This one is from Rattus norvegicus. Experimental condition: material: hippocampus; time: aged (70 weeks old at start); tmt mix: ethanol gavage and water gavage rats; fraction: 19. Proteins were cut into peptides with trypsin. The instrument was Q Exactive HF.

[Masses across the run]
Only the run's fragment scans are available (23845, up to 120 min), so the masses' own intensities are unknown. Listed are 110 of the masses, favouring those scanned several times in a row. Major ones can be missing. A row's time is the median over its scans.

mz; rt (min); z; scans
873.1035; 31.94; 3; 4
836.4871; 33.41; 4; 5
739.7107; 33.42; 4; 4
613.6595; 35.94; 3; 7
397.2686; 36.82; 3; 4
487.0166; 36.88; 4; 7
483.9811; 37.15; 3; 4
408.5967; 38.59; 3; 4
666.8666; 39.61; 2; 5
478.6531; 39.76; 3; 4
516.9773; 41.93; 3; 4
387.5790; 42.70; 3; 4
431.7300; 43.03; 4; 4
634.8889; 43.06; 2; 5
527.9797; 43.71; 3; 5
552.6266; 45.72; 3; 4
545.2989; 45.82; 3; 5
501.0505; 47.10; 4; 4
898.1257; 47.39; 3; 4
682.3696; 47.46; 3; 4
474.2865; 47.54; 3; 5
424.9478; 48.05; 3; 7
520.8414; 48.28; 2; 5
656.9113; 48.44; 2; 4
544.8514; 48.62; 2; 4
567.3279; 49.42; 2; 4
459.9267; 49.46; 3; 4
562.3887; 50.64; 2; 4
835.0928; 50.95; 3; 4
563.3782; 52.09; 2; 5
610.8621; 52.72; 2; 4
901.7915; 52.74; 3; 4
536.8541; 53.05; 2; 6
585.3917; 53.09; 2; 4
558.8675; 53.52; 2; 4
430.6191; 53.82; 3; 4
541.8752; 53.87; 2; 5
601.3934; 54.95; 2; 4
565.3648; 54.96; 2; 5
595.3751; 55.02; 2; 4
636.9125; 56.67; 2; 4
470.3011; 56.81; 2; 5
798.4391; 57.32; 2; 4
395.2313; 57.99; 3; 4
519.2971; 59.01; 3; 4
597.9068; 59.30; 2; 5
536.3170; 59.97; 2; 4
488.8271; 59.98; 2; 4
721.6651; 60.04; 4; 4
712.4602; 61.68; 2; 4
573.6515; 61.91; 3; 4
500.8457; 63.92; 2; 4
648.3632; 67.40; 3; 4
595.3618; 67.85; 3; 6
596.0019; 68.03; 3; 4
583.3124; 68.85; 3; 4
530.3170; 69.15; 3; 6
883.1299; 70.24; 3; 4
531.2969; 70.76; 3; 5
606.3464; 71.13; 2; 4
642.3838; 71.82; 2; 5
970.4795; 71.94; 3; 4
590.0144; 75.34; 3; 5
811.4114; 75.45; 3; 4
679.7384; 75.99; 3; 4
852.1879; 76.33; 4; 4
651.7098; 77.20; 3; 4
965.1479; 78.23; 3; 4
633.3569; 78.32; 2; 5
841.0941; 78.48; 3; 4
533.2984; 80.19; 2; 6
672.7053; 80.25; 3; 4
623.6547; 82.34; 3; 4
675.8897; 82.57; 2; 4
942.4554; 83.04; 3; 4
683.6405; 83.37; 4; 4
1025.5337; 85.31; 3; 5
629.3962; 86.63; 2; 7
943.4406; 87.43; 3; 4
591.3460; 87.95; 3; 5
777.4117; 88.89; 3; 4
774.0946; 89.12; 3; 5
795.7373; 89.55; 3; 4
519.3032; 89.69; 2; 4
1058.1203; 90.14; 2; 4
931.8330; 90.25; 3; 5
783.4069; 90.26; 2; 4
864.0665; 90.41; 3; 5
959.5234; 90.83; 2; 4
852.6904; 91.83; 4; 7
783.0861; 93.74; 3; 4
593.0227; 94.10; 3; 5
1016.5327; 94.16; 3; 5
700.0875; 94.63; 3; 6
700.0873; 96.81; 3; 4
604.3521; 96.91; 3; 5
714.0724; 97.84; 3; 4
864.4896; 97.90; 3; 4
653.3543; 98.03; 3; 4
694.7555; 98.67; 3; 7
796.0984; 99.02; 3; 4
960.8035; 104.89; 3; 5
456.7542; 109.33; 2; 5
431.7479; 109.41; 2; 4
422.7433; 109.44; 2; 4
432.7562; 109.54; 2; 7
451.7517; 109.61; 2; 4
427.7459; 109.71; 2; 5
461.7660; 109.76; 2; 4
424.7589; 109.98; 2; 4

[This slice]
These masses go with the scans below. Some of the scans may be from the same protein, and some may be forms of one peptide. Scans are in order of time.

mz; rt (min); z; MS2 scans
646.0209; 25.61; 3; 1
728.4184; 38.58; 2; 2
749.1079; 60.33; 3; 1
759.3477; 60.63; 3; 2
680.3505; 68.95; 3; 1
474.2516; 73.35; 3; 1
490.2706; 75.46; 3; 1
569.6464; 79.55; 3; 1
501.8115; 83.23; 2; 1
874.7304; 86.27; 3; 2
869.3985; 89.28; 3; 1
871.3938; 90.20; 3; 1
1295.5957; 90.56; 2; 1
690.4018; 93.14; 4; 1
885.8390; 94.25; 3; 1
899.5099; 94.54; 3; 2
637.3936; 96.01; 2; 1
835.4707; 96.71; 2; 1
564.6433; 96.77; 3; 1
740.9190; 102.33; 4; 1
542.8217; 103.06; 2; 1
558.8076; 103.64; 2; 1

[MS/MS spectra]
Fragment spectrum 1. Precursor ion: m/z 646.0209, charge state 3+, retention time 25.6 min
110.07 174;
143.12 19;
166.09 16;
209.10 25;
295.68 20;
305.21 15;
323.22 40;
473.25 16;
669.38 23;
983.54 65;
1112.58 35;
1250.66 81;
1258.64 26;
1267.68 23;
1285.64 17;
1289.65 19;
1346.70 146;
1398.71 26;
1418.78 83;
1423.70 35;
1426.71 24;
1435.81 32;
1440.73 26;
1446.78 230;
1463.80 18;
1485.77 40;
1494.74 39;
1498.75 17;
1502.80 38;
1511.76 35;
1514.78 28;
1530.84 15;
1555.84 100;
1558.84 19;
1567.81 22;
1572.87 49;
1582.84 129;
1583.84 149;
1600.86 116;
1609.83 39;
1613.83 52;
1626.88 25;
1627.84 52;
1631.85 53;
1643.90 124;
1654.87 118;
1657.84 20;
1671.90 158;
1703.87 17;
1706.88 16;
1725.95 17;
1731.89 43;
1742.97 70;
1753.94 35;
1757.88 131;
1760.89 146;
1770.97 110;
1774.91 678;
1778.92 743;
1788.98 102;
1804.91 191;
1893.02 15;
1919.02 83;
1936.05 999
Fragment matches: 166.09 (y1 +F) | 473.25 (y4 +HAV) | 669.38 (y6 +PV) | 983.54 (y9 +GTR) | 1112.58 (y10 +E) | 1346.70 (y12 +PH) | 1502.80 (y13 +R) | 295.68 (b2++ +[TMTpro]-ER) | 1267.68 (b8) | 1463.80 (b10 +PV) | 1600.86 (b11 +H) | 1671.90 (b12 +A) | 1770.97 (b13 +V) | 1485.77 (y13-NH3) | 1250.66 (b8-NH3) | 1446.78 (b10-NH3) | 1583.84 (b11-NH3) | 1654.87 (b12-NH3) | 1753.94 (b13-NH3) | 1435.81 (a10) | 1572.87 (a11) | 1643.90 (a12) | 1742.97 (a13) | 1936.05 (precursor) | 110.07 (H immonium) | 305.21 (whole tag)
Candidate: [TMTpro]-ERPHEGTRPVHAVF (0.99)
Protein: Coronin-1A (Coro1a, Q91ZN1)

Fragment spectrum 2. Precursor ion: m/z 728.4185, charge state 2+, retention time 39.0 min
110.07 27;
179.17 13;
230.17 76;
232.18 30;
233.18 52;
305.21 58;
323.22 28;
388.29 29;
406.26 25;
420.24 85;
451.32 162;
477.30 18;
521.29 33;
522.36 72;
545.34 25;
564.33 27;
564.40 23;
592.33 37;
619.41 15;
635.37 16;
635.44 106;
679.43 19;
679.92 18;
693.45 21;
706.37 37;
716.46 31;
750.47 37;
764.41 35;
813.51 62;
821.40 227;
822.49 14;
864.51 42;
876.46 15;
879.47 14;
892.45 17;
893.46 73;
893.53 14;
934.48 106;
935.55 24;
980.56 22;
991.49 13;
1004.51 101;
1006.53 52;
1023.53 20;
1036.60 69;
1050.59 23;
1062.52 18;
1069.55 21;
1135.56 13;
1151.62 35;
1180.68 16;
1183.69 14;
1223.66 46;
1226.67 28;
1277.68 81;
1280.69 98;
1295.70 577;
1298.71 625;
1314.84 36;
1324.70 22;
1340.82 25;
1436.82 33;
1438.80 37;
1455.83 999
Fragment matches: 451.32 (y1 +K[TMTpro]) | 522.36 (y2 +A) | 635.44 (y3 +L) | 750.47 (y4 +D) | 864.51 (y5 +N) | 935.55 (y6 +A) | 1036.60 (y7 +T) | 420.24 (b1 +[TMTpro]-D) | 521.29 (b2 +T) | 592.33 (b3 +A) | 706.37 (b4 +N) | 821.40 (b5 +D) | 934.48 (b6 +L) | 564.33 (a3) | 1455.83 (precursor) | 305.21 (whole tag)
Candidate: [TMTpro]-DTANDLAK[TMTpro] (0.99)
Protein: Potassium channel tetramerization domain containing 16 (Kctd16, A0ABK0M5I7)
Further peaks fit a co-eluting peptide: [TMTpro]-TASAEEIK[TMTpro] (2+), giving 477.30 (b2) | 564.40 (y2) | 693.45 (y3) | 764.41 (b5) | 822.49 (y4) | 893.46 (b6) | 893.53 (y5) | 980.56 (y6) | 1006.53 (b7)

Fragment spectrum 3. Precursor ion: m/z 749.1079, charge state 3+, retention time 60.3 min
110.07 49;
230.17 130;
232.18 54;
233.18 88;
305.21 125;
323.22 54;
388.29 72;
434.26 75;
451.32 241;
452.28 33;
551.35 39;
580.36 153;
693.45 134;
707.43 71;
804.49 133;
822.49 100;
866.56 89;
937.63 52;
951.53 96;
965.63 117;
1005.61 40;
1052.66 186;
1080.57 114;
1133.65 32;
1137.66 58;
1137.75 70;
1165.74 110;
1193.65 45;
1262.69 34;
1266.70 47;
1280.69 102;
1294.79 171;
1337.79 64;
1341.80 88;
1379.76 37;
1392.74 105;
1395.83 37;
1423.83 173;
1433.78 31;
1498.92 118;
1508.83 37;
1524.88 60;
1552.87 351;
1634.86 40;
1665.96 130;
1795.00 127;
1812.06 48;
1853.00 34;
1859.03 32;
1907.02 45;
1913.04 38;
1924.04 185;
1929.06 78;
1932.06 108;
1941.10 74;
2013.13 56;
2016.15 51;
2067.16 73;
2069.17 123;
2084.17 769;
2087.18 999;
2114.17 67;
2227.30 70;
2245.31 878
Fragment matches: 451.32 (y1 +K[TMTpro]) | 580.36 (y2 +E) | 693.45 (y3 +L) | 822.49 (y4 +E) | 951.53 (y5 +E) | 1080.57 (y6 +E) | 1193.65 (y7 +I) | 1280.69 (y8 +S) | 1379.76 (y9 +V) | 1812.06 (y10 +K[TMTpro]) | 434.26 (b1 +[TMTpro]-E) | 866.56 (b2 +K[TMTpro]) | 965.63 (b3 +V) | 1052.66 (b4 +S) | 1165.74 (b5 +I) | 1294.79 (b6 +E) | 1423.83 (b7 +E) | 1552.87 (b8 +E) | 1665.96 (b9 +L) | 1795.00 (b10 +E) | 1262.69 (y8-H2O) | 937.63 (a3) | 1137.75 (a5) | 1395.83 (a7) | 1524.88 (a8) | 2245.31 (precursor) | 305.21 (whole tag)
Candidate: [TMTpro]-EK[TMTpro]VSIEEELEK[TMTpro] (0.99)
Protein: Potassium channel tetramerization domain containing 16 (Kctd16, A0ABK0M5I7)

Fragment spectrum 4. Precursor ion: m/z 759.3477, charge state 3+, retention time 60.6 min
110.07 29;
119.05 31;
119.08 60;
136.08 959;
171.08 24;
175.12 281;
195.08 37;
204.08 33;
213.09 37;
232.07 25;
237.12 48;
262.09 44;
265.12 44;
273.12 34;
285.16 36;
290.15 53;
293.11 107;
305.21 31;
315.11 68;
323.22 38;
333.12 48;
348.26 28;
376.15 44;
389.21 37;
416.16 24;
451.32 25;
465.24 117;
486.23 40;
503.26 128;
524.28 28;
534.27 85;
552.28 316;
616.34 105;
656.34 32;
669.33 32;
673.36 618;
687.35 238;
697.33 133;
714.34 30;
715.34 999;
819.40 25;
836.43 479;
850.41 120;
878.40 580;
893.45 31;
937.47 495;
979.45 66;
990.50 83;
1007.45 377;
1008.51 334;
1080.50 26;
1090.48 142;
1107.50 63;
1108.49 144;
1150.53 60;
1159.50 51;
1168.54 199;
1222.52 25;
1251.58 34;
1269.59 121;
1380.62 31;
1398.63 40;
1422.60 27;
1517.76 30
Fragment matches: 175.12 (y1 +R) | 290.15 (y2 +D) | 389.21 (y3 +V) | 503.26 (y4 +N) | 616.34 (y5 +L) | 673.36 (y6 +G) | 836.43 (y7 +Y) | 937.47 (y8 +T) | 1008.51 (y9 +A) | 1168.54 (y10 +C[Carbamidomethyl]) | 1269.59 (y11 +T) | 1398.63 (y12 +E) | 465.24 (b1 +[TMTpro]-C[Carbamidomethyl]) | 552.28 (b2 +S) | 715.34 (b3 +Y) | 878.40 (b4 +Y) | 1007.45 (b5 +E) | 1108.49 (b6 +T) | 273.12 (y2-NH3) | 486.23 (y4-NH3) | 656.34 (y6-NH3) | 819.40 (y7-NH3) | 990.50 (y9-H2O) | 1150.53 (y10-H2O) | 1251.58 (y11-H2O) | 1380.62 (y12-H2O) | 534.27 (b2-H2O) | 697.33 (b3-H2O) | 1090.48 (b6-H2O) | 1422.60 (b9-H2O) | 524.28 (a2) | 687.35 (a3) | 850.41 (a4) | 979.45 (a5) | 1080.50 (a6) | 204.08 (int(C[Carbamidomethyl]A-CO)) | 232.07 (int(C[Carbamidomethyl]A)) | 237.12 (int(TY-CO)) | 262.09 (int(TC[Carbamidomethyl])) | 265.12 (int(TY)) | 285.16 (int(GLN)) | 293.11 (int(YE)) | 315.11 (int(TC[Carbamidomethyl]A-H2O)) | 333.12 (int(TC[Carbamidomethyl]A)) | 136.08 (Y immonium) | 305.21 (whole tag)
Candidate: [TMTpro]-C[Carbamidomethyl]SYYETC[Carbamidomethyl]ATYGLNVDR (0.99)
Protein: Arf-GAP with GTPase, ANK repeat and PH domain-containing protein 2 (Agap2, Q8CGU4)

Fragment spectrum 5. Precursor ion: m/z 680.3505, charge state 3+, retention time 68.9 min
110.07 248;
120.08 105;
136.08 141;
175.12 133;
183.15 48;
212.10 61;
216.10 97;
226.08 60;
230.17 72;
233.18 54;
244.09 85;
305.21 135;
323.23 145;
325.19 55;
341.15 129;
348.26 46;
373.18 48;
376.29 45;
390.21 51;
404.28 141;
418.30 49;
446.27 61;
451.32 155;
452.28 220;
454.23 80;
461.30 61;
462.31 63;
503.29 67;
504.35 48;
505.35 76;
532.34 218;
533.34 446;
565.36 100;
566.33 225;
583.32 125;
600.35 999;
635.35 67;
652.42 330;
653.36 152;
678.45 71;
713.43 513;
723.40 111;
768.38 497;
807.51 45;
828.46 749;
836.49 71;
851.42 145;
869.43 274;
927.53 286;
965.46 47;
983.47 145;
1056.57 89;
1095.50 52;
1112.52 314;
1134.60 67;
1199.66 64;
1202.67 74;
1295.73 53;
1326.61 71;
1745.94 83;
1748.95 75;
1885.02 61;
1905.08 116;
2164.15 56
Fragment matches: 175.12 (y1 +R) | 390.21 (y3 +NT) | 503.29 (y4 +L) | 600.35 (y5 +P) | 713.43 (y6 +I) | 828.46 (y7 +D) | 927.53 (y8 +V) | 1056.57 (y9 +E) | 452.28 (b1 +[TMTpro]-F) | 566.33 (b2 +N) | 653.36 (b3 +S) | 768.38 (b4 +D) | 869.43 (b5 +T) | 983.47 (b6 +N) | 1112.52 (b7 +E) | 1326.61 (b9 +VD) | 373.18 (y3-NH3) | 583.32 (y5-NH3) | 635.35 (b3-H2O) | 851.42 (b5-H2O) | 965.46 (b6-H2O) | 1095.50 (b7-NH3) | 216.10 (int(TN)) | 226.08 (int(NE-H2O)) | 244.09 (int(NE)) | 325.19 (int(PLN)) | 120.08 (F immonium) | 305.21 (whole tag)
Candidate: [TMTpro]-FNSDTNEVDIPLNTR (0.99)
Protein: Bone morphogenetic protein receptor type-1A (Bmpr1a, Q78EA7)

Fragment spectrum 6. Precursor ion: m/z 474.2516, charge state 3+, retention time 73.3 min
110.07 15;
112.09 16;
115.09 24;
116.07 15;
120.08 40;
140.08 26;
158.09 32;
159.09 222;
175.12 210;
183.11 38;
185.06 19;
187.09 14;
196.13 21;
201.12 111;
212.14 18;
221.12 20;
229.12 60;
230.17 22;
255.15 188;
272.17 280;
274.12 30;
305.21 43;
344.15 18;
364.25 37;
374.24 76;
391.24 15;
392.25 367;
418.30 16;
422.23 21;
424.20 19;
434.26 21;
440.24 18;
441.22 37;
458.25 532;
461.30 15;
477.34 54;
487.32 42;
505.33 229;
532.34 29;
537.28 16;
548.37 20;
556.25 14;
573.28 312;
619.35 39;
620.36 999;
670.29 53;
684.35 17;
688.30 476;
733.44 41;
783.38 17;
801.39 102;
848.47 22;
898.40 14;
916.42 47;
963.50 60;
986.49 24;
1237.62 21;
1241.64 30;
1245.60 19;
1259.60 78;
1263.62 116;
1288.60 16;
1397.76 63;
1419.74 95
Fragment matches: 175.12 (y1 +R) | 272.17 (y2 +P) | 458.25 (y3 +W) | 573.28 (y4 +D) | 688.30 (y5 +D) | 801.39 (y6 +L) | 916.42 (y7 +D) | 392.25 (b1 +[TMTpro]-S) | 505.33 (b2 +L) | 620.36 (b3 +D) | 733.44 (b4 +L) | 848.47 (b5 +D) | 963.50 (b6 +D) | 158.09 (y1-NH3) | 255.15 (y2-NH3) | 440.24 (y3-H2O) | 441.22 (y3-NH3) | 221.12 (y3-NH3++) | 556.25 (y4-NH3) | 670.29 (y5-H2O) | 783.38 (y6-H2O) | 898.40 (y7-H2O) | 487.32 (b2-H2O) | 364.25 (a1) | 477.34 (a2) | 201.12 (int(LD-CO)) | 229.12 (int(LD)) | 344.15 (int(DLD)) | 112.09 (R-NH3 immonium) | 159.09 (W immonium) | 305.21 (whole tag)
Candidate: [TMTpro]-SLDLDDWPR (0.99)
Protein: Arf-GAP with GTPase, ANK repeat and PH domain-containing protein 2 (Agap2, Q8CGU4)

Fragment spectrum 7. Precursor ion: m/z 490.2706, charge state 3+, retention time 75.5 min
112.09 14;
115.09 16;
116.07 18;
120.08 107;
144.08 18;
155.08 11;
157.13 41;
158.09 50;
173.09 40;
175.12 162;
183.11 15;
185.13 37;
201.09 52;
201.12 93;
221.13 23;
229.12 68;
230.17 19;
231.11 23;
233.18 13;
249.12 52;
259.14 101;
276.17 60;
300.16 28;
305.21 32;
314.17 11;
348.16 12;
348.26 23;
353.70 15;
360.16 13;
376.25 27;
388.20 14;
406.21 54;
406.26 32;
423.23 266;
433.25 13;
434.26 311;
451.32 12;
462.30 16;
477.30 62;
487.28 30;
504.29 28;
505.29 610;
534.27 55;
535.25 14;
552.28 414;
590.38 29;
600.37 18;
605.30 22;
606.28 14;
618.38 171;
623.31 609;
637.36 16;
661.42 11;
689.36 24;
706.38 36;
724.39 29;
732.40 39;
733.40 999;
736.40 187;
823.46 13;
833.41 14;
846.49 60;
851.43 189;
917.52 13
Fragment matches: 175.12 (y1 +R) | 276.17 (y2 +T) | 423.23 (y3 +F) | 552.28 (y4 +E) | 623.31 (y5 +A) | 736.40 (y6 +L) | 851.43 (y7 +D) | 434.26 (b1 +[TMTpro]-E) | 505.29 (b2 +A) | 618.38 (b3 +L) | 733.40 (b4 +D) | 846.49 (b5 +L) | 917.52 (b6 +A) | 158.09 (y1-NH3) | 259.14 (y2-NH3) | 406.21 (y3-NH3) | 534.27 (y4-H2O) | 535.25 (y4-NH3) | 605.30 (y5-H2O) | 606.28 (y5-NH3) | 833.41 (y7-H2O) | 487.28 (b2-H2O) | 600.37 (b3-H2O) | 406.26 (a1) | 477.30 (a2) | 590.38 (a3) | 157.13 (int(AL-CO)) | 173.09 (int(AE-CO)) | 185.13 (int(AL)) | 201.09 (int(AE)) | 201.12 (int(LD-CO)) | 221.13 (int(FT-CO)) | 229.12 (int(LD)) | 231.11 (int(FT-H2O)) | 249.12 (int(FT)) | 300.16 (int(ALD)) | 314.17 (int(LAE)) | 348.16 (int(AEF)) | 112.09 (R-NH3 immonium) | 120.08 (F immonium) | 305.21 (whole tag)
Candidate: [TMTpro]-EALDLAEFTR (0.99)
Protein: FUN14 domain-containing protein 2 (Fundc2, A0ABK0L7N0)

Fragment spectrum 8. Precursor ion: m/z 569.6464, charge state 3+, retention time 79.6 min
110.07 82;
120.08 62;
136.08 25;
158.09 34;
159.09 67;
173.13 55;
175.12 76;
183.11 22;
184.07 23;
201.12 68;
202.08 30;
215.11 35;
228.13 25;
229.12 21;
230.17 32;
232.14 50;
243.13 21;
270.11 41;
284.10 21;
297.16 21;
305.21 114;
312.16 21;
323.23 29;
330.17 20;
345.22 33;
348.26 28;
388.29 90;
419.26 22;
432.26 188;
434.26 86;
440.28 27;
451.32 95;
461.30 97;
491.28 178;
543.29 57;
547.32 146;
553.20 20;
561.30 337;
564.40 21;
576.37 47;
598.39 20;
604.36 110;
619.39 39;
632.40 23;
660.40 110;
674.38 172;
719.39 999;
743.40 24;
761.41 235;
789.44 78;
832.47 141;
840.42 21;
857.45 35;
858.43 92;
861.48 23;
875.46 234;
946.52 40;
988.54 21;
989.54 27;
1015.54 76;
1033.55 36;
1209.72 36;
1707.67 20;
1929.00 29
Fragment matches: 175.12 (y1 +R) | 232.14 (y2 +G) | 345.22 (y3 +L) | 432.26 (y4 +S) | 561.30 (y5 +E) | 674.38 (y6 +L) | 761.41 (y7 +S) | 875.46 (y8 +N) | 988.54 (y9 +I) | 434.26 (b1 +[TMTpro]-E) | 491.28 (b2 +G) | 604.36 (b3 +L) | 719.39 (b4 +D) | 832.47 (b5 +I) | 946.52 (b6 +N) | 1033.55 (b7 +S) | 158.09 (y1-NH3) | 215.11 (y2-NH3) | 543.29 (y5-H2O) | 743.40 (y7-H2O) | 857.45 (y8-H2O) | 858.43 (y8-NH3) | 1015.54 (b7-H2O) | 576.37 (a3) | 173.13 (int(SL-CO)) | 183.11 (int(SL-H2O)) | 184.07 (int(NS-H2O)) | 201.12 (int(SL)) | 202.08 (int(NS)) | 228.13 (int(IN)) | 229.12 (int(LD)) | 243.13 (int(LE)) | 312.16 (int(SLE-H2O)) | 330.17 (int(SLE)) | 305.21 (whole tag)
Candidate: [TMTpro]-EGLDINSLESLGR (0.99)
Protein: Calsyntenin-2 (Clstn2, Q8VDA1)

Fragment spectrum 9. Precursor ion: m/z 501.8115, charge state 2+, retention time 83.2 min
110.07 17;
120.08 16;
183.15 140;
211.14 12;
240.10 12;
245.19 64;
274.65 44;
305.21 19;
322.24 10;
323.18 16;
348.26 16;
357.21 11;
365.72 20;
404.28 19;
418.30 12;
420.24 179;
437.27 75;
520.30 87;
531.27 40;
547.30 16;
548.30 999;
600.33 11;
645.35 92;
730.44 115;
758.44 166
Fragment matches: 245.19 (y2 +LI) | 420.24 (b1 +[TMTpro]-D) | 548.30 (b3 +AG) | 645.35 (b4 +P) | 758.44 (b5 +L) | 520.30 (a3) | 730.44 (a5) | 183.15 (int(PL-CO)) | 211.14 (int(PL)) | 305.21 (whole tag)
Candidate: [TMTpro]-DAGPLLI (0.95)
Protein: Coronin-1A (Coro1a, Q91ZN1)

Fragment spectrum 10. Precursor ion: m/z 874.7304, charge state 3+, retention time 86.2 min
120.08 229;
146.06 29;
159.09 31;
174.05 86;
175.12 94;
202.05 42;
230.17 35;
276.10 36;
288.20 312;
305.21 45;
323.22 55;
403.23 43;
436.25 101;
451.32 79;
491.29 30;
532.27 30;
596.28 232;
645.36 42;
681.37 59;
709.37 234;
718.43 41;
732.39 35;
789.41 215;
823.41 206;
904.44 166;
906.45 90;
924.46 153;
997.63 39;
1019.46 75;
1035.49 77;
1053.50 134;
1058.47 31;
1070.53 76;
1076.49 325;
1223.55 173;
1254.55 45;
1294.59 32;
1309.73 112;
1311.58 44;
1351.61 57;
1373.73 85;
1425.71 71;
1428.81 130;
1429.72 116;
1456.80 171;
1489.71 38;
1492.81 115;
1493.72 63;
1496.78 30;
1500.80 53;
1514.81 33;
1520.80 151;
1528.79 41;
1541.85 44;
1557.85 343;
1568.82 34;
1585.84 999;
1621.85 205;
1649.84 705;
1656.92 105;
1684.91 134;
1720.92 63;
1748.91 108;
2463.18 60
Fragment matches: 175.12 (y1 +R) | 288.20 (y2 +I) | 403.23 (y3 +D) | 532.27 (y4 +E) | 645.36 (y5 +L) | 732.39 (y6 +S) | 789.41 (y7 +G) | 904.44 (y8 +D) | 1019.46 (y9 +D) | 1076.49 (y10 +G) | 1223.55 (y11 +F) | 1294.59 (y12 +A) | 1351.61 (y13 +G) | 1058.47 (y10-H2O) | 1254.55 (b7-NH3) | 1311.58 (b8-NH3) | 120.08 (F immonium) | 159.09 (W immonium) | 305.21 (whole tag)
Candidate: [TMTpro]-M[Oxidation]C[Carbamidomethyl]INTEW[Oxidation]GAFGDDGSLEDIR (0.70)
Protein: Hexokinase-1 (Hk1, P05708), if the peptide is right

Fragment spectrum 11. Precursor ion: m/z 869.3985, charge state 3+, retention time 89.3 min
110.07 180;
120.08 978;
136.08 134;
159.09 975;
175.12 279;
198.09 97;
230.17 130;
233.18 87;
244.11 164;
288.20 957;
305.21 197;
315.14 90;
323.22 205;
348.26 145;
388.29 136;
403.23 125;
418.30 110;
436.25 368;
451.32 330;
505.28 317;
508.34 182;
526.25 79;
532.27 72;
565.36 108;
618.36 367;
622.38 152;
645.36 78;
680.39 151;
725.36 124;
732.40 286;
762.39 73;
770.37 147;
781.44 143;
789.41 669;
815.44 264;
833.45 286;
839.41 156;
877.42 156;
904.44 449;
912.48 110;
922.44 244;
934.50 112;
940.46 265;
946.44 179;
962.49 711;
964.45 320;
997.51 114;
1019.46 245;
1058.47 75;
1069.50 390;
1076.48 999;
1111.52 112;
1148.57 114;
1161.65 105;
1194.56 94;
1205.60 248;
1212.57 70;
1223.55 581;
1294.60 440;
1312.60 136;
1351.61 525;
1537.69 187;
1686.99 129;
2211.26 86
Fragment matches: 175.12 (y1 +R) | 288.20 (y2 +I) | 403.23 (y3 +D) | 532.27 (y4 +E) | 645.36 (y5 +L) | 789.41 (y7 +GS) | 904.44 (y8 +D) | 1019.46 (y9 +D) | 1076.48 (y10 +G) | 1223.55 (y11 +F) | 1294.60 (y12 +A) | 1351.61 (y13 +G) | 1537.69 (y14 +W) | 725.36 (b3 +[TMTpro]-M[Oxidation]C[Carbamidomethyl]I) | 839.41 (b4 +N) | 940.46 (b5 +T) | 1069.50 (b6 +E) | 1312.60 (b8 +WG) | 1058.47 (y10-H2O) | 922.44 (b5-H2O) | 244.11 (int(WG)) | 315.14 (int(WGA)) | 120.08 (F immonium) | 159.09 (W immonium) | 305.21 (whole tag)
Candidate: [TMTpro]-M[Oxidation]C[Carbamidomethyl]INTEWGAFGDDGSLEDIR (0.99)
Protein: Hexokinase-1 (Hk1, P05708)

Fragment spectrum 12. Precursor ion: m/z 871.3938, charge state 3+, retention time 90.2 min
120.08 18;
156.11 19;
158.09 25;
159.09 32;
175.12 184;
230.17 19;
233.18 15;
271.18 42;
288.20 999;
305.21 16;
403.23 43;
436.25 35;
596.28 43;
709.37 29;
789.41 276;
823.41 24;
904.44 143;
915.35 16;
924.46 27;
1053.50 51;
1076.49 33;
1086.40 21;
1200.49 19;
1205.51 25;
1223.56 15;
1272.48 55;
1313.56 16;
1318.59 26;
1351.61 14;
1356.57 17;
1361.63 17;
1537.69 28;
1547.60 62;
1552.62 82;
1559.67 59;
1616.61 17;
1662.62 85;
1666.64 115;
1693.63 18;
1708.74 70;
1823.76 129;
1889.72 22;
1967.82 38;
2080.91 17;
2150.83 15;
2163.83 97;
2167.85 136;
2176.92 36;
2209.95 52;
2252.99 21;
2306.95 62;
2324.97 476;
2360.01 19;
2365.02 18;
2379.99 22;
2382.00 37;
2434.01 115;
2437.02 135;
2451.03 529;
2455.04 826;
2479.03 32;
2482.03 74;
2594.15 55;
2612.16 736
Against scan 11, the neutral mass is about 5.99 Da heavier. Shared peaks include that scan's y2, y3, y7, y8, y10, y11, y13 and y14. Moved by the same mass: that scan's b8 to 1318.59.
Fragment matches: 175.12 (y1 +R) | 288.20 (y2 +I) | 403.23 (y3 +D) | 789.41 (y7) | 904.44 (y8 +D) | 1076.49 (y10 +GD) | 1223.56 (y11 +F) | 1351.61 (y13 +GA) | 1537.69 (y14 +W) | 2176.92 (y19) | 436.25 (b1 +[TMTpro]-M) | 596.28 (b2 +C[Carbamidomethyl]) | 709.37 (b3 +I) | 823.41 (b4 +N) | 924.46 (b5 +T) | 1318.59 (b8 +E[Cation:Na]WG) | 1708.74 (b12) | 1823.76 (b13 +D) | 1967.82 (b15 +GS) | 2080.91 (b16 +L) | 2209.95 (b17 +E) | 2324.97 (b18 +D) | 158.09 (y1-NH3) | 271.18 (y2-NH3) | 2306.95 (b18-H2O) | 2612.16 (precursor) | 120.08 (F immonium) | 159.09 (W immonium) | 305.21 (whole tag)
Candidate: [TMTpro]-MC[Carbamidomethyl]INTEWGAFGDDGSLEDIR with a sodium ion in place of a proton (+21.982 Da) (unlocalised) (0.90)
Protein: Hexokinase-1 (Hk1, P05708)

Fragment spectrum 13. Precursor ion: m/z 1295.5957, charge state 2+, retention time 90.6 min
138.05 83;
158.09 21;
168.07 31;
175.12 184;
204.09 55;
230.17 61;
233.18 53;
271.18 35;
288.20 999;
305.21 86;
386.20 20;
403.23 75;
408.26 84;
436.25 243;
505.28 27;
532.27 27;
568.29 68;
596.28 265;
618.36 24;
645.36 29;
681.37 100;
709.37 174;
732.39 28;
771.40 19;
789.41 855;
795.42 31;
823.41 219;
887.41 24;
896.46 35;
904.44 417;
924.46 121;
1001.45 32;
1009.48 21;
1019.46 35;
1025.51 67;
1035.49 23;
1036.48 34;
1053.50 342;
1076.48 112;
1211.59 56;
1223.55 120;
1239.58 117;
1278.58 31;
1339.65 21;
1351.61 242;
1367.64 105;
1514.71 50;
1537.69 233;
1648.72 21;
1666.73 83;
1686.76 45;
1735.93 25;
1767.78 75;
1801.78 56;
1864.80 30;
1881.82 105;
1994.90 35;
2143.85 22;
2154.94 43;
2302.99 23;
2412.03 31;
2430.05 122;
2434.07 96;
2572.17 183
Against scan 11, the neutral mass is about 16.00 Da lighter. The peaks in common include scan 11's y5, y7, y8, y9, y10, y11, y13 and y14. Moved by the same mass: that scan's b3 to 709.37, b4 to 823.41, b5 to 924.46, b6 to 1053.50.
Fragment matches: 175.12 (y1 +R) | 288.20 (y2 +I) | 403.23 (y3 +D) | 532.27 (y4 +E) | 645.36 (y5 +L) | 732.39 (y6 +S) | 789.41 (y7 +G) | 904.44 (y8 +D) | 1019.46 (y9 +D) | 1076.48 (y10 +G) | 1223.55 (y11 +F) | 1351.61 (y13 +GA) | 1537.69 (y14 +W) | 1666.73 (y15 +E) | 1767.78 (y16 +T) | 1881.82 (y17 +N) | 1994.90 (y18 +I) | 2154.94 (y19 +C[Carbamidomethyl]) | 436.25 (b1 +[TMTpro]-M) | 596.28 (b2 +C[Carbamidomethyl]) | 709.37 (b3 +I) | 823.41 (b4 +N) | 924.46 (b5 +T) | 1053.50 (b6 +E) | 1239.58 (b7 +W) | 1367.64 (b9 +GA) | 1514.71 (b10 +F) | 1686.76 (b12 +GD) | 1801.78 (b13 +D) | 2302.99 (b18) | 158.09 (y1-NH3) | 271.18 (y2-NH3) | 386.20 (y3-NH3) | 771.40 (y7-H2O) | 887.41 (y8-NH3) | 1001.45 (y9-H2O) | 1648.72 (y15-H2O) | 1864.80 (y17-NH3) | 1035.49 (b6-H2O) | 1036.48 (b6-NH3) | 408.26 (a1) | 568.29 (a2) | 681.37 (a3) | 795.42 (a4) | 896.46 (a5) | 1025.51 (a6) | 1211.59 (a7) | 1339.65 (a9) | 305.21 (whole tag)
Candidate: [TMTpro]-MC[Carbamidomethyl]INTEWGAFGDDGSLEDIR (0.99)
Protein: Hexokinase-1 (Hk1, P05708)

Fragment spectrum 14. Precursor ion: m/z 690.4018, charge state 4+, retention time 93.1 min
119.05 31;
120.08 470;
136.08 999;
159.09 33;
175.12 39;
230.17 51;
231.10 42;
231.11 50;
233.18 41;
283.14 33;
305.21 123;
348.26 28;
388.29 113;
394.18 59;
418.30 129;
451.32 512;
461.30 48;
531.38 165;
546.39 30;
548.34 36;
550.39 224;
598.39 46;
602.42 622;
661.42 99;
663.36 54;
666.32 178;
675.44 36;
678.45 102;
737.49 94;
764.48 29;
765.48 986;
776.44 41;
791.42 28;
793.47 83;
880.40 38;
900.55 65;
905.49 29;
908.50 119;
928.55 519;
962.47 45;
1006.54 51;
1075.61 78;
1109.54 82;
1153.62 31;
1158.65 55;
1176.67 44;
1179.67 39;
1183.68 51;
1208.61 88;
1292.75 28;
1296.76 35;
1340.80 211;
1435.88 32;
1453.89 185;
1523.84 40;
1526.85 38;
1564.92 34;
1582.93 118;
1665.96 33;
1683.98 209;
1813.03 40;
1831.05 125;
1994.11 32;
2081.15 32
Fragment matches: 451.32 (y1 +K[TMTpro]) | 550.39 (y2 +V) | 678.45 (y3 +Q) | 793.47 (y4 +D) | 908.50 (y5 +D) | 1340.80 (y6 +K[TMTpro]) | 1453.89 (y7 +L) | 1582.93 (y8 +E) | 1683.98 (y9 +T) | 1831.05 (y10 +F) | 1994.11 (y11 +Y) | 418.30 (b1 +[TMTpro]-L) | 531.38 (b2 +L) | 602.42 (b3 +A) | 765.48 (b4 +Y) | 928.55 (b5 +Y) | 1075.61 (b6 +F) | 1176.67 (b7 +T) | 2081.15 (b12) | 661.42 (y3-NH3) | 1435.88 (y7-H2O) | 1564.92 (y8-H2O) | 1665.96 (y9-H2O) | 1813.03 (y10-H2O) | 1158.65 (b7-H2O) | 737.49 (a4) | 900.55 (a5) | 231.10 (int(TE)) | 546.39 (int(LK[TMTpro])) | 548.34 (int(K[TMTpro]D)) | 663.36 (int(K[TMTpro]DD)) | 675.44 (int(ELK[TMTpro])) | 791.42 (int(K[TMTpro]DDQ)) | 120.08 (F immonium) | 136.08 (Y immonium) | 305.21 (whole tag)
Candidate: [TMTpro]-LLAYYFTELK[TMTpro]DDQVK[TMTpro] (0.99)
Protein: Hexokinase-1 (Hk1, P05708)

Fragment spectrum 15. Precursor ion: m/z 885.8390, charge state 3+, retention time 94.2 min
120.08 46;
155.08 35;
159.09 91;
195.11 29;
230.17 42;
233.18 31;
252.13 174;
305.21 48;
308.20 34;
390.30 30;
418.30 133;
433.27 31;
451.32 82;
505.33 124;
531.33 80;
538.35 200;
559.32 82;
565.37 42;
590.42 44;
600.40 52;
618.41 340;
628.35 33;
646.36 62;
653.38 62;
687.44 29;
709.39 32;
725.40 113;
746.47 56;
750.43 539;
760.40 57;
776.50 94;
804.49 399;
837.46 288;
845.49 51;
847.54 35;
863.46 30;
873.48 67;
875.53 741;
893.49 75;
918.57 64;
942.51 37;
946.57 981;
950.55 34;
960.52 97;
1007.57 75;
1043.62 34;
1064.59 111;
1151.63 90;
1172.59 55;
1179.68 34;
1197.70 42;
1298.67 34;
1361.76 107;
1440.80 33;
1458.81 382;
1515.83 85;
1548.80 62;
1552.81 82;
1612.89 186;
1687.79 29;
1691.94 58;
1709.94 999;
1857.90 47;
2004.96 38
Fragment matches: 451.32 (y1 +K[TMTpro]) | 538.35 (y2 +S) | 653.38 (y3 +D) | 750.43 (y4 +P) | 837.46 (y5 +S) | 950.55 (y6 +L) | 1007.57 (y7 +G) | 1064.59 (y8 +G) | 1151.63 (y9 +S) | 1361.76 (y11 +PL) | 1458.81 (y12 +P) | 1515.83 (y13 +G) | 1612.89 (y14 +P) | 1709.94 (y15 +P) | 418.30 (b1 +[TMTpro]-L) | 505.33 (b2 +S) | 618.41 (b3 +L) | 804.49 (b4 +W) | 875.53 (b5 +A) | 946.57 (b6 +A) | 1043.62 (b7 +P) | 1197.70 (b9 +PG) | 1440.80 (y12-H2O) | 1691.94 (y15-H2O) | 600.40 (b3-H2O) | 1179.68 (b9-H2O) | 390.30 (a1) | 590.42 (a3) | 776.50 (a4) | 847.54 (a5) | 918.57 (a6) | 155.08 (int(PG)) | 195.11 (int(PP)) | 252.13 (int(PPG)) | 308.20 (int(PPL)) | 559.32 (int(PPGPPL)) | 159.09 (W immonium) | 305.21 (whole tag)
Candidate: [TMTpro]-LSLWAAPPGPPLSGGLSPDSK[TMTpro] (0.99)
Protein: Arf-GAP with GTPase, ANK repeat and PH domain-containing protein 2 (Agap2, Q8CGU4)

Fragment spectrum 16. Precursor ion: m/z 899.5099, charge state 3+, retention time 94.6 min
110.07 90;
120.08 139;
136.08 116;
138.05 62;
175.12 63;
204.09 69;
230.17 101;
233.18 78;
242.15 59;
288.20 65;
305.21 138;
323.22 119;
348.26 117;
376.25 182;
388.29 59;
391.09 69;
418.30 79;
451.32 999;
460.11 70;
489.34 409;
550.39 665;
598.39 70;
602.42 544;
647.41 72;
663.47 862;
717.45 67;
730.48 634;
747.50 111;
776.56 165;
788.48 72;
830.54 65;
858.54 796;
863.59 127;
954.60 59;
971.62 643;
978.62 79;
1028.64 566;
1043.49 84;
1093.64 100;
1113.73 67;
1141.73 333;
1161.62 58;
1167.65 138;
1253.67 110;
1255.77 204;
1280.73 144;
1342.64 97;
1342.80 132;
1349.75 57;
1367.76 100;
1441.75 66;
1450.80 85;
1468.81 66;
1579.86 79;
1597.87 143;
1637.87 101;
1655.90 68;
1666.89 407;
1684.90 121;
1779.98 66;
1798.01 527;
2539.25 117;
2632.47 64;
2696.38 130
Fragment matches: 451.32 (y1 +K[TMTpro]) | 550.39 (y2 +V) | 663.47 (y3 +L) | 776.56 (y4 +I) | 863.59 (y5 +S) | 978.62 (y6 +D) | 1093.64 (y7 +D) | 1253.67 (y8 +C[Carbamidomethyl]) | 1441.75 (y10 +ST) | 376.25 (b1 +[TMTpro]-A) | 489.34 (b2 +I) | 602.42 (b3 +L) | 730.48 (b4 +Q) | 858.54 (b5 +Q) | 971.62 (b6 +L) | 1028.64 (b7 +G) | 1141.73 (b8 +L) | 1255.77 (b9 +N) | 1342.80 (b10 +S) | 954.60 (b6-NH3) | 348.26 (a1) | 830.54 (a5) | 1113.73 (a8) | 242.15 (int(LQ)) | 391.09 (int(C[Carbamidomethyl]DD)) | 305.21 (whole tag)
Candidate: [TMTpro]-AILQQLGLNSTC[Carbamidomethyl]DDSILVK[TMTpro] (0.99)
Protein: Hexokinase-1 (Hk1, P05708)

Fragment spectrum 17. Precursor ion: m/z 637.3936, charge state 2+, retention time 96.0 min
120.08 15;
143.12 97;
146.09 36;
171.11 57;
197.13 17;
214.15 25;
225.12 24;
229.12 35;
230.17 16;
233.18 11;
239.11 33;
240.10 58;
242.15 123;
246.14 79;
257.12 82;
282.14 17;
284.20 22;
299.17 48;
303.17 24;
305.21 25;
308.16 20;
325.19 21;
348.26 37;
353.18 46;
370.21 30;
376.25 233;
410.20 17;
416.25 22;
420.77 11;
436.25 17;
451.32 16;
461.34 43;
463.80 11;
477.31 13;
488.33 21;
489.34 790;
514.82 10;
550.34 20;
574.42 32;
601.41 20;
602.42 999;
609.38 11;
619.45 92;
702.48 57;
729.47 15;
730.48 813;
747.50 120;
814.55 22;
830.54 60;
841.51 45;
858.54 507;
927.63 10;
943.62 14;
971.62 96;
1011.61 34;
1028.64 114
Against scan 16, the neutral mass is about 1422.74 Da lighter. Shared peaks include that scan's b1, b2, b3, b4, b5, b6 and b7.
Fragment matches: 246.14 (y2 +LN) | 303.17 (y3 +G) | 416.25 (y4 +L) | 376.25 (b1 +[TMTpro]-A) | 489.34 (b2 +I) | 602.42 (b3 +L) | 730.48 (b4 +Q) | 858.54 (b5 +Q) | 971.62 (b6 +L) | 1028.64 (b7 +G) | 229.12 (y2-NH3) | 841.51 (b5-NH3) | 1011.61 (b7-NH3) | 348.26 (a1) | 461.34 (a2) | 574.42 (a3) | 702.48 (a4) | 830.54 (a5) | 943.62 (a6) | 143.12 (int(LG-CO)) | 171.11 (int(LG)) | 214.15 (int(LQ-CO)) | 242.15 (int(LQ)) | 257.12 (int(QQ)) | 284.20 (int(LGL)) | 299.17 (int(QLG)) | 370.21 (int(LQQ)) | 305.21 (whole tag)
Candidate: [TMTpro]-AILQQLGLN (0.99)
Protein: Hexokinase-1 (Hk1, P05708)

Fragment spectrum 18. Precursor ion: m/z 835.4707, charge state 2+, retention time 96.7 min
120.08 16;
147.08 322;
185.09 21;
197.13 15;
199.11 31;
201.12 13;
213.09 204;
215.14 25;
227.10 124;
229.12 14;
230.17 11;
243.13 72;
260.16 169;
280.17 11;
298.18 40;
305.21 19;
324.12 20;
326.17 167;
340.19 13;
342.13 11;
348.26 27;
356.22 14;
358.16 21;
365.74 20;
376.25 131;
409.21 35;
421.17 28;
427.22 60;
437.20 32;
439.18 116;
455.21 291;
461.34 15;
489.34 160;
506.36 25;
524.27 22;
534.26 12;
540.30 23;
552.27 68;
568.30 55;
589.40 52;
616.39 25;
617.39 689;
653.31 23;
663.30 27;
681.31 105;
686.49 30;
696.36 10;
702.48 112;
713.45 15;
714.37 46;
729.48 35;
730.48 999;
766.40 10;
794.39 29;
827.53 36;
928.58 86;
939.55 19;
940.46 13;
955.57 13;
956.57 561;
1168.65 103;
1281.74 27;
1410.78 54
Fragment matches: 147.08 (y1 +Q) | 260.16 (y2 +I) | 714.37 (y6) | 940.46 (y8 +PE) | 376.25 (b1 +[TMTpro]-A) | 489.34 (b2 +L) | 617.39 (b3 +Q) | 730.48 (b4 +L) | 827.53 (b5 +P) | 956.57 (b6 +E) | 1168.65 (b8 +PD) | 1281.74 (b9 +L) | 1410.78 (b10 +E) | 243.13 (y2-NH3) | 696.36 (y6-H2O) | 713.45 (b4-NH3) | 939.55 (b6-NH3) | 348.26 (a1) | 461.34 (a2) | 589.40 (a3) | 702.48 (a4) | 928.58 (a6) | 185.09 (int(PD-CO)) | 199.11 (int(PE-CO)) | 201.12 (int(DL-CO)) | 213.09 (int(PD)) | 227.10 (int(PE)) | 229.12 (int(DL)) | 324.12 (int(EPD-H2O)) | 326.17 (int(PDL)) | 340.19 (int(LPE)) | 342.13 (int(EPD)) | 356.22 (int(LEI)) | 358.16 (int(DLE)) | 439.18 (int(PEPD)) | 455.21 (int(EPDL)) | 552.27 (int(PEPDL)) | 568.30 (int(PDLEI)) | 681.31 (int(PEPDLE)) | 305.21 (whole tag)
Candidate: [TMTpro]-ALQLPEPDLEIQ (0.99)
Protein: Transmembrane protein 126A (Tmem126a, Q5HZA9)

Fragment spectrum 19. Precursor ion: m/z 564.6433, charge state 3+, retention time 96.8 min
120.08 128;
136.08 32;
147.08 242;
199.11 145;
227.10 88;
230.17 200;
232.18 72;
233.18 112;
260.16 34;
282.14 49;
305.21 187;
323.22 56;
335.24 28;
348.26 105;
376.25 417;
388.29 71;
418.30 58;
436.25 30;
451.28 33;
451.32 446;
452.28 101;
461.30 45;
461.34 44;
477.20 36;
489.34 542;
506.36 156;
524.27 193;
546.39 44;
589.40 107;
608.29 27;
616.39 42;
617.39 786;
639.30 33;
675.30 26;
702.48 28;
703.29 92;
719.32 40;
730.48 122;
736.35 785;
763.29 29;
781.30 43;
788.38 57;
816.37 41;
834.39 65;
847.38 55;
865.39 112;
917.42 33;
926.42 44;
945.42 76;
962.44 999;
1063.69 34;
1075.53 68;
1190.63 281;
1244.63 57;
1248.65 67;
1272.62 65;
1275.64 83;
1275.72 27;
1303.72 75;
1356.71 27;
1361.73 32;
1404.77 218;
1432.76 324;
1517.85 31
Against scan 18, this peptide measures about 21.98 Da heavier. Shared peaks include that scan's b1, b2, b3, b4, y1 and y2. Moved by the same mass: scan 18's b8 to 1190.63, b9 to 1303.72, b10 to 1432.76, y6 to 736.35, y8 to 962.44.
Fragment matches: 147.08 (y1 +Q) | 260.16 (y2 +I) | 639.30 (y5 +D[Cation:Na]LE) | 736.35 (y6 +P) | 865.39 (y7 +E) | 962.44 (y8 +P) | 1075.53 (y9 +L) | 376.25 (b1 +[TMTpro]-A) | 489.34 (b2 +L) | 617.39 (b3 +Q) | 730.48 (b4 +L) | 1190.63 (b8) | 1303.72 (b9 +L) | 1432.76 (b10 +E) | 719.32 (y6-NH3) | 847.38 (y7-H2O) | 945.42 (y8-NH3) | 348.26 (a1) | 461.34 (a2) | 589.40 (a3) | 702.48 (a4) | 1275.72 (a9) | 1404.77 (a10) | 199.11 (int(PE-CO)) | 227.10 (int(PE)) | 477.20 (int(EPD[Cation:Na]L)) | 703.29 (int(PEPD[Cation:Na]LE)) | 305.21 (whole tag)
Candidate: [TMTpro]-ALQLPEPDLEIQ, carrying a sodium ion in place of a proton (+21.982 Da) at an undetermined site (0.90)
Protein: Transmembrane protein 126A (Tmem126a, Q5HZA9)

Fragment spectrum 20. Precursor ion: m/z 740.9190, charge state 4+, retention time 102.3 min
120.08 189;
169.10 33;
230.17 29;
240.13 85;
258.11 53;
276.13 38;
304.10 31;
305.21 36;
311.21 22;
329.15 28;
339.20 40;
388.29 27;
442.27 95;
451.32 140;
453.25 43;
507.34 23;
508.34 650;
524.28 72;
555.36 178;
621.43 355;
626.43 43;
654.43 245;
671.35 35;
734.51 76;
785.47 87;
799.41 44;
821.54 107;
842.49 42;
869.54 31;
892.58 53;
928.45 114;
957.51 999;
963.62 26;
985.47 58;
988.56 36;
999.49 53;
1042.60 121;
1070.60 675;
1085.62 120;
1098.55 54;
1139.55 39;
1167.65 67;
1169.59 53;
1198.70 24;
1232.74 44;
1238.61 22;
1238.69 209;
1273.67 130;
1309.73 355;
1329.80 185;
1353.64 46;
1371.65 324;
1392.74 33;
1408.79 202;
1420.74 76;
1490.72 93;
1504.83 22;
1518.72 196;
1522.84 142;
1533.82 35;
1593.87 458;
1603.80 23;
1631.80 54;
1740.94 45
Fragment matches: 451.32 (y1 +K[TMTpro]) | 508.34 (y2 +G) | 621.43 (y3 +L) | 734.51 (y4 +L) | 821.54 (y5 +S) | 892.58 (y6 +A) | 963.62 (y7 +A) | 442.27 (b1 +[TMTpro]-H) | 555.36 (b2 +L) | 654.43 (b3 +V) | 785.47 (b4 +M) | 842.49 (b5 +G) | 957.51 (b6 +D) | 1070.60 (b7 +I) | 1167.65 (b8 +P) | 1238.69 (b9 +A) | 1309.73 (b10 +A) | 1408.79 (b11 +V) | 1522.84 (b12 +N) | 1593.87 (b13 +A) | 1740.94 (b14 +F) | 1504.83 (b12-H2O) | 626.43 (a3) | 1042.60 (a7) | 169.10 (int(PA)) | 240.13 (int(PAA)) | 258.11 (int(QE)) | 276.13 (int(FQ)) | 304.10 (int(MGD)) | 329.15 (int(QEA)) | 339.20 (int(PAAV)) | 453.25 (int(PAAVN)) | 524.28 (int(PAAVNA)) | 120.08 (F immonium) | 305.21 (whole tag)
Candidate: [TMTpro]-HLVMGDIPAAVNAFQEAASLLGK[TMTpro] (0.99)
Protein: Nuclear autoantigenic sperm protein (Nasp, Q66HD3)

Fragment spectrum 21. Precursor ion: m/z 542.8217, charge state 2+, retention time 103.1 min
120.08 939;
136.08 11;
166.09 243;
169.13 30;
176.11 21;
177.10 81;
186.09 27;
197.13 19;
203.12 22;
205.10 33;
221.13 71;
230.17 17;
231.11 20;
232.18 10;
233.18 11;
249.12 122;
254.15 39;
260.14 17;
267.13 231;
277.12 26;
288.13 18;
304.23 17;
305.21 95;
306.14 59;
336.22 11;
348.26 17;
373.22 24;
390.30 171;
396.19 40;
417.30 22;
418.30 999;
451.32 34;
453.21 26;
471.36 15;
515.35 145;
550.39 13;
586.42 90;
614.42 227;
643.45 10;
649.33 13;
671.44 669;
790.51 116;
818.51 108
Fragment matches: 166.09 (y1 +F) | 267.13 (y2 +T) | 418.30 (b1 +[TMTpro]-L) | 515.35 (b2 +P) | 614.42 (b3 +V) | 671.44 (b4 +G) | 818.51 (b5 +F) | 249.12 (y2-H2O) | 396.19 (y3-H2O) | 453.21 (y4-H2O) | 649.33 (y6-H2O) | 390.30 (a1) | 586.42 (a3) | 643.45 (a4) | 790.51 (a5) | 169.13 (int(PV-CO)) | 177.10 (int(GF-CO)) | 197.13 (int(PV)) | 205.10 (int(GF)) | 254.15 (int(PVG)) | 288.13 (int(GFT-H2O)) | 306.14 (int(GFT)) | 120.08 (F immonium) | 305.21 (whole tag)
Candidate: [TMTpro]-LPVGFTF (0.99)
Protein: Hexokinase-1 (Hk1, P05708)

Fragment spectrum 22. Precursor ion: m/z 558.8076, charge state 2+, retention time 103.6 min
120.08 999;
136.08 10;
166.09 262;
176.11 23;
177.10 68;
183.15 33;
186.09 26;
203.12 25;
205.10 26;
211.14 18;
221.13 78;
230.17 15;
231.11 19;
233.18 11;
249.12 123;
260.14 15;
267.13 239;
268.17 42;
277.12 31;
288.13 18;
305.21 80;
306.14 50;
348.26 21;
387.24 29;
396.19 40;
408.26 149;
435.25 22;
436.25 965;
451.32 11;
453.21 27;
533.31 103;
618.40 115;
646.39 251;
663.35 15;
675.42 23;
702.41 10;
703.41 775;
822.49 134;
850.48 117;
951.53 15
Fragment matches: 166.09 (y1 +F) | 267.13 (y2 +T) | 436.25 (b1 +[TMTpro]-M) | 533.31 (b2 +P) | 646.39 (b3 +L) | 703.41 (b4 +G) | 850.48 (b5 +F) | 951.53 (b6 +T) | 249.12 (y2-H2O) | 396.19 (y3-H2O) | 453.21 (y4-H2O) | 663.35 (y6-H2O) | 408.26 (a1) | 618.40 (a3) | 675.42 (a4) | 822.49 (a5) | 177.10 (int(GF-CO)) | 183.15 (int(PL-CO)) | 205.10 (int(GF)) | 211.14 (int(PL)) | 268.17 (int(PLG)) | 288.13 (int(GFT-H2O)) | 306.14 (int(GFT)) | 120.08 (F immonium) | 305.21 (whole tag)
Candidate: [TMTpro]-MPLGFTF (0.99)
Protein: Hexokinase-1 (Hk1, P05708)

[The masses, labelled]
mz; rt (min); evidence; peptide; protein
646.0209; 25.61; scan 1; [TMTpro]-ERPHEGTRPVHAVF; Coro1a
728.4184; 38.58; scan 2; [TMTpro]-DTANDLAK[TMTpro]; Kctd16
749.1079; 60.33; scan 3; [TMTpro]-EK[TMTpro]VSIEEELEK[TMTpro]; Kctd16
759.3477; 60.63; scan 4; [TMTpro]-C[Carbamidomethyl]SYYETC[Carbamidomethyl]ATYGLNVDR; Agap2
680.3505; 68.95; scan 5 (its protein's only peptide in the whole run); [TMTpro]-FNSDTNEVDIPLNTR; Bmpr1a (rests on one peptide)
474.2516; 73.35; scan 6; [TMTpro]-SLDLDDWPR; Agap2
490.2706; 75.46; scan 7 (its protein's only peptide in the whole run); [TMTpro]-EALDLAEFTR; Fundc2 (rests on one peptide)
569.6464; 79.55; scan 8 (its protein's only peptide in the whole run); [TMTpro]-EGLDINSLESLGR; Clstn2 (rests on one peptide)
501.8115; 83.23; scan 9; [TMTpro]-DAGPLLI; Coro1a
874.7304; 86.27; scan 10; [TMTpro]-M[Oxidation]C[Carbamidomethyl]INTEW[Oxidation]GAFGDDGSLEDIR (uncertain); Hk1, if the peptide is right
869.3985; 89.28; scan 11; [TMTpro]-M[Oxidation]C[Carbamidomethyl]INTEWGAFGDDGSLEDIR; Hk1
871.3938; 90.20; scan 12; [TMTpro]-MC[Carbamidomethyl]INTEWGAFGDDGSLEDIR plus a sodium ion in place of a proton (+21.982 Da), site not determined; Hk1
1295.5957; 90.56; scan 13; [TMTpro]-MC[Carbamidomethyl]INTEWGAFGDDGSLEDIR; Hk1
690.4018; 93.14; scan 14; [TMTpro]-LLAYYFTELK[TMTpro]DDQVK[TMTpro]; Hk1
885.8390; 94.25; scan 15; [TMTpro]-LSLWAAPPGPPLSGGLSPDSK[TMTpro]; Agap2
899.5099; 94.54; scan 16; [TMTpro]-AILQQLGLNSTC[Carbamidomethyl]DDSILVK[TMTpro]; Hk1
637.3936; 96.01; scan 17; [TMTpro]-AILQQLGLN; Hk1
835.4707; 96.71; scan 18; [TMTpro]-ALQLPEPDLEIQ; Tmem126a
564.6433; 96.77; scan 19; [TMTpro]-ALQLPEPDLEIQ plus a sodium ion in place of a proton (+21.982 Da), site not determined; Tmem126a
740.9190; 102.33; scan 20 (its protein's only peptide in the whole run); [TMTpro]-HLVMGDIPAAVNAFQEAASLLGK[TMTpro]; Nasp (rests on one peptide)
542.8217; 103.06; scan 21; [TMTpro]-LPVGFTF; Hk1
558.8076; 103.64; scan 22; [TMTpro]-MPLGFTF; Hk1

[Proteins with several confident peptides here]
- Scans 1 and 9: 2 peptides of Coronin-1A (Coro1a, Q91ZN1). These scans cover residues 215-228 and 384-390 of its 461 residues.
- Scans 2 and 3: 2 peptides of Potassium channel tetramerization domain containing 16 (Kctd16, A0ABK0M5I7). These scans cover residues 60-67 and 386-396 of its 427 residues.
- Scans 4, 6 and 15: 3 peptides of Arf-GAP with GTPase, ANK repeat and PH domain-containing protein 2 (Agap2, Q8CGU4). These scans cover residues 112-132, 536-551 and 979-987 of its 1186 residues.
- Scans 11, 12, 13, 14, 16, 17, 21 and 22: 6 peptides of Hexokinase-1 (Hk1, P05708). These scans cover residues 6-20, 148-154, 255-274, 596-602 and 802-820 of its 918 residues. Scan 10 may belong here too.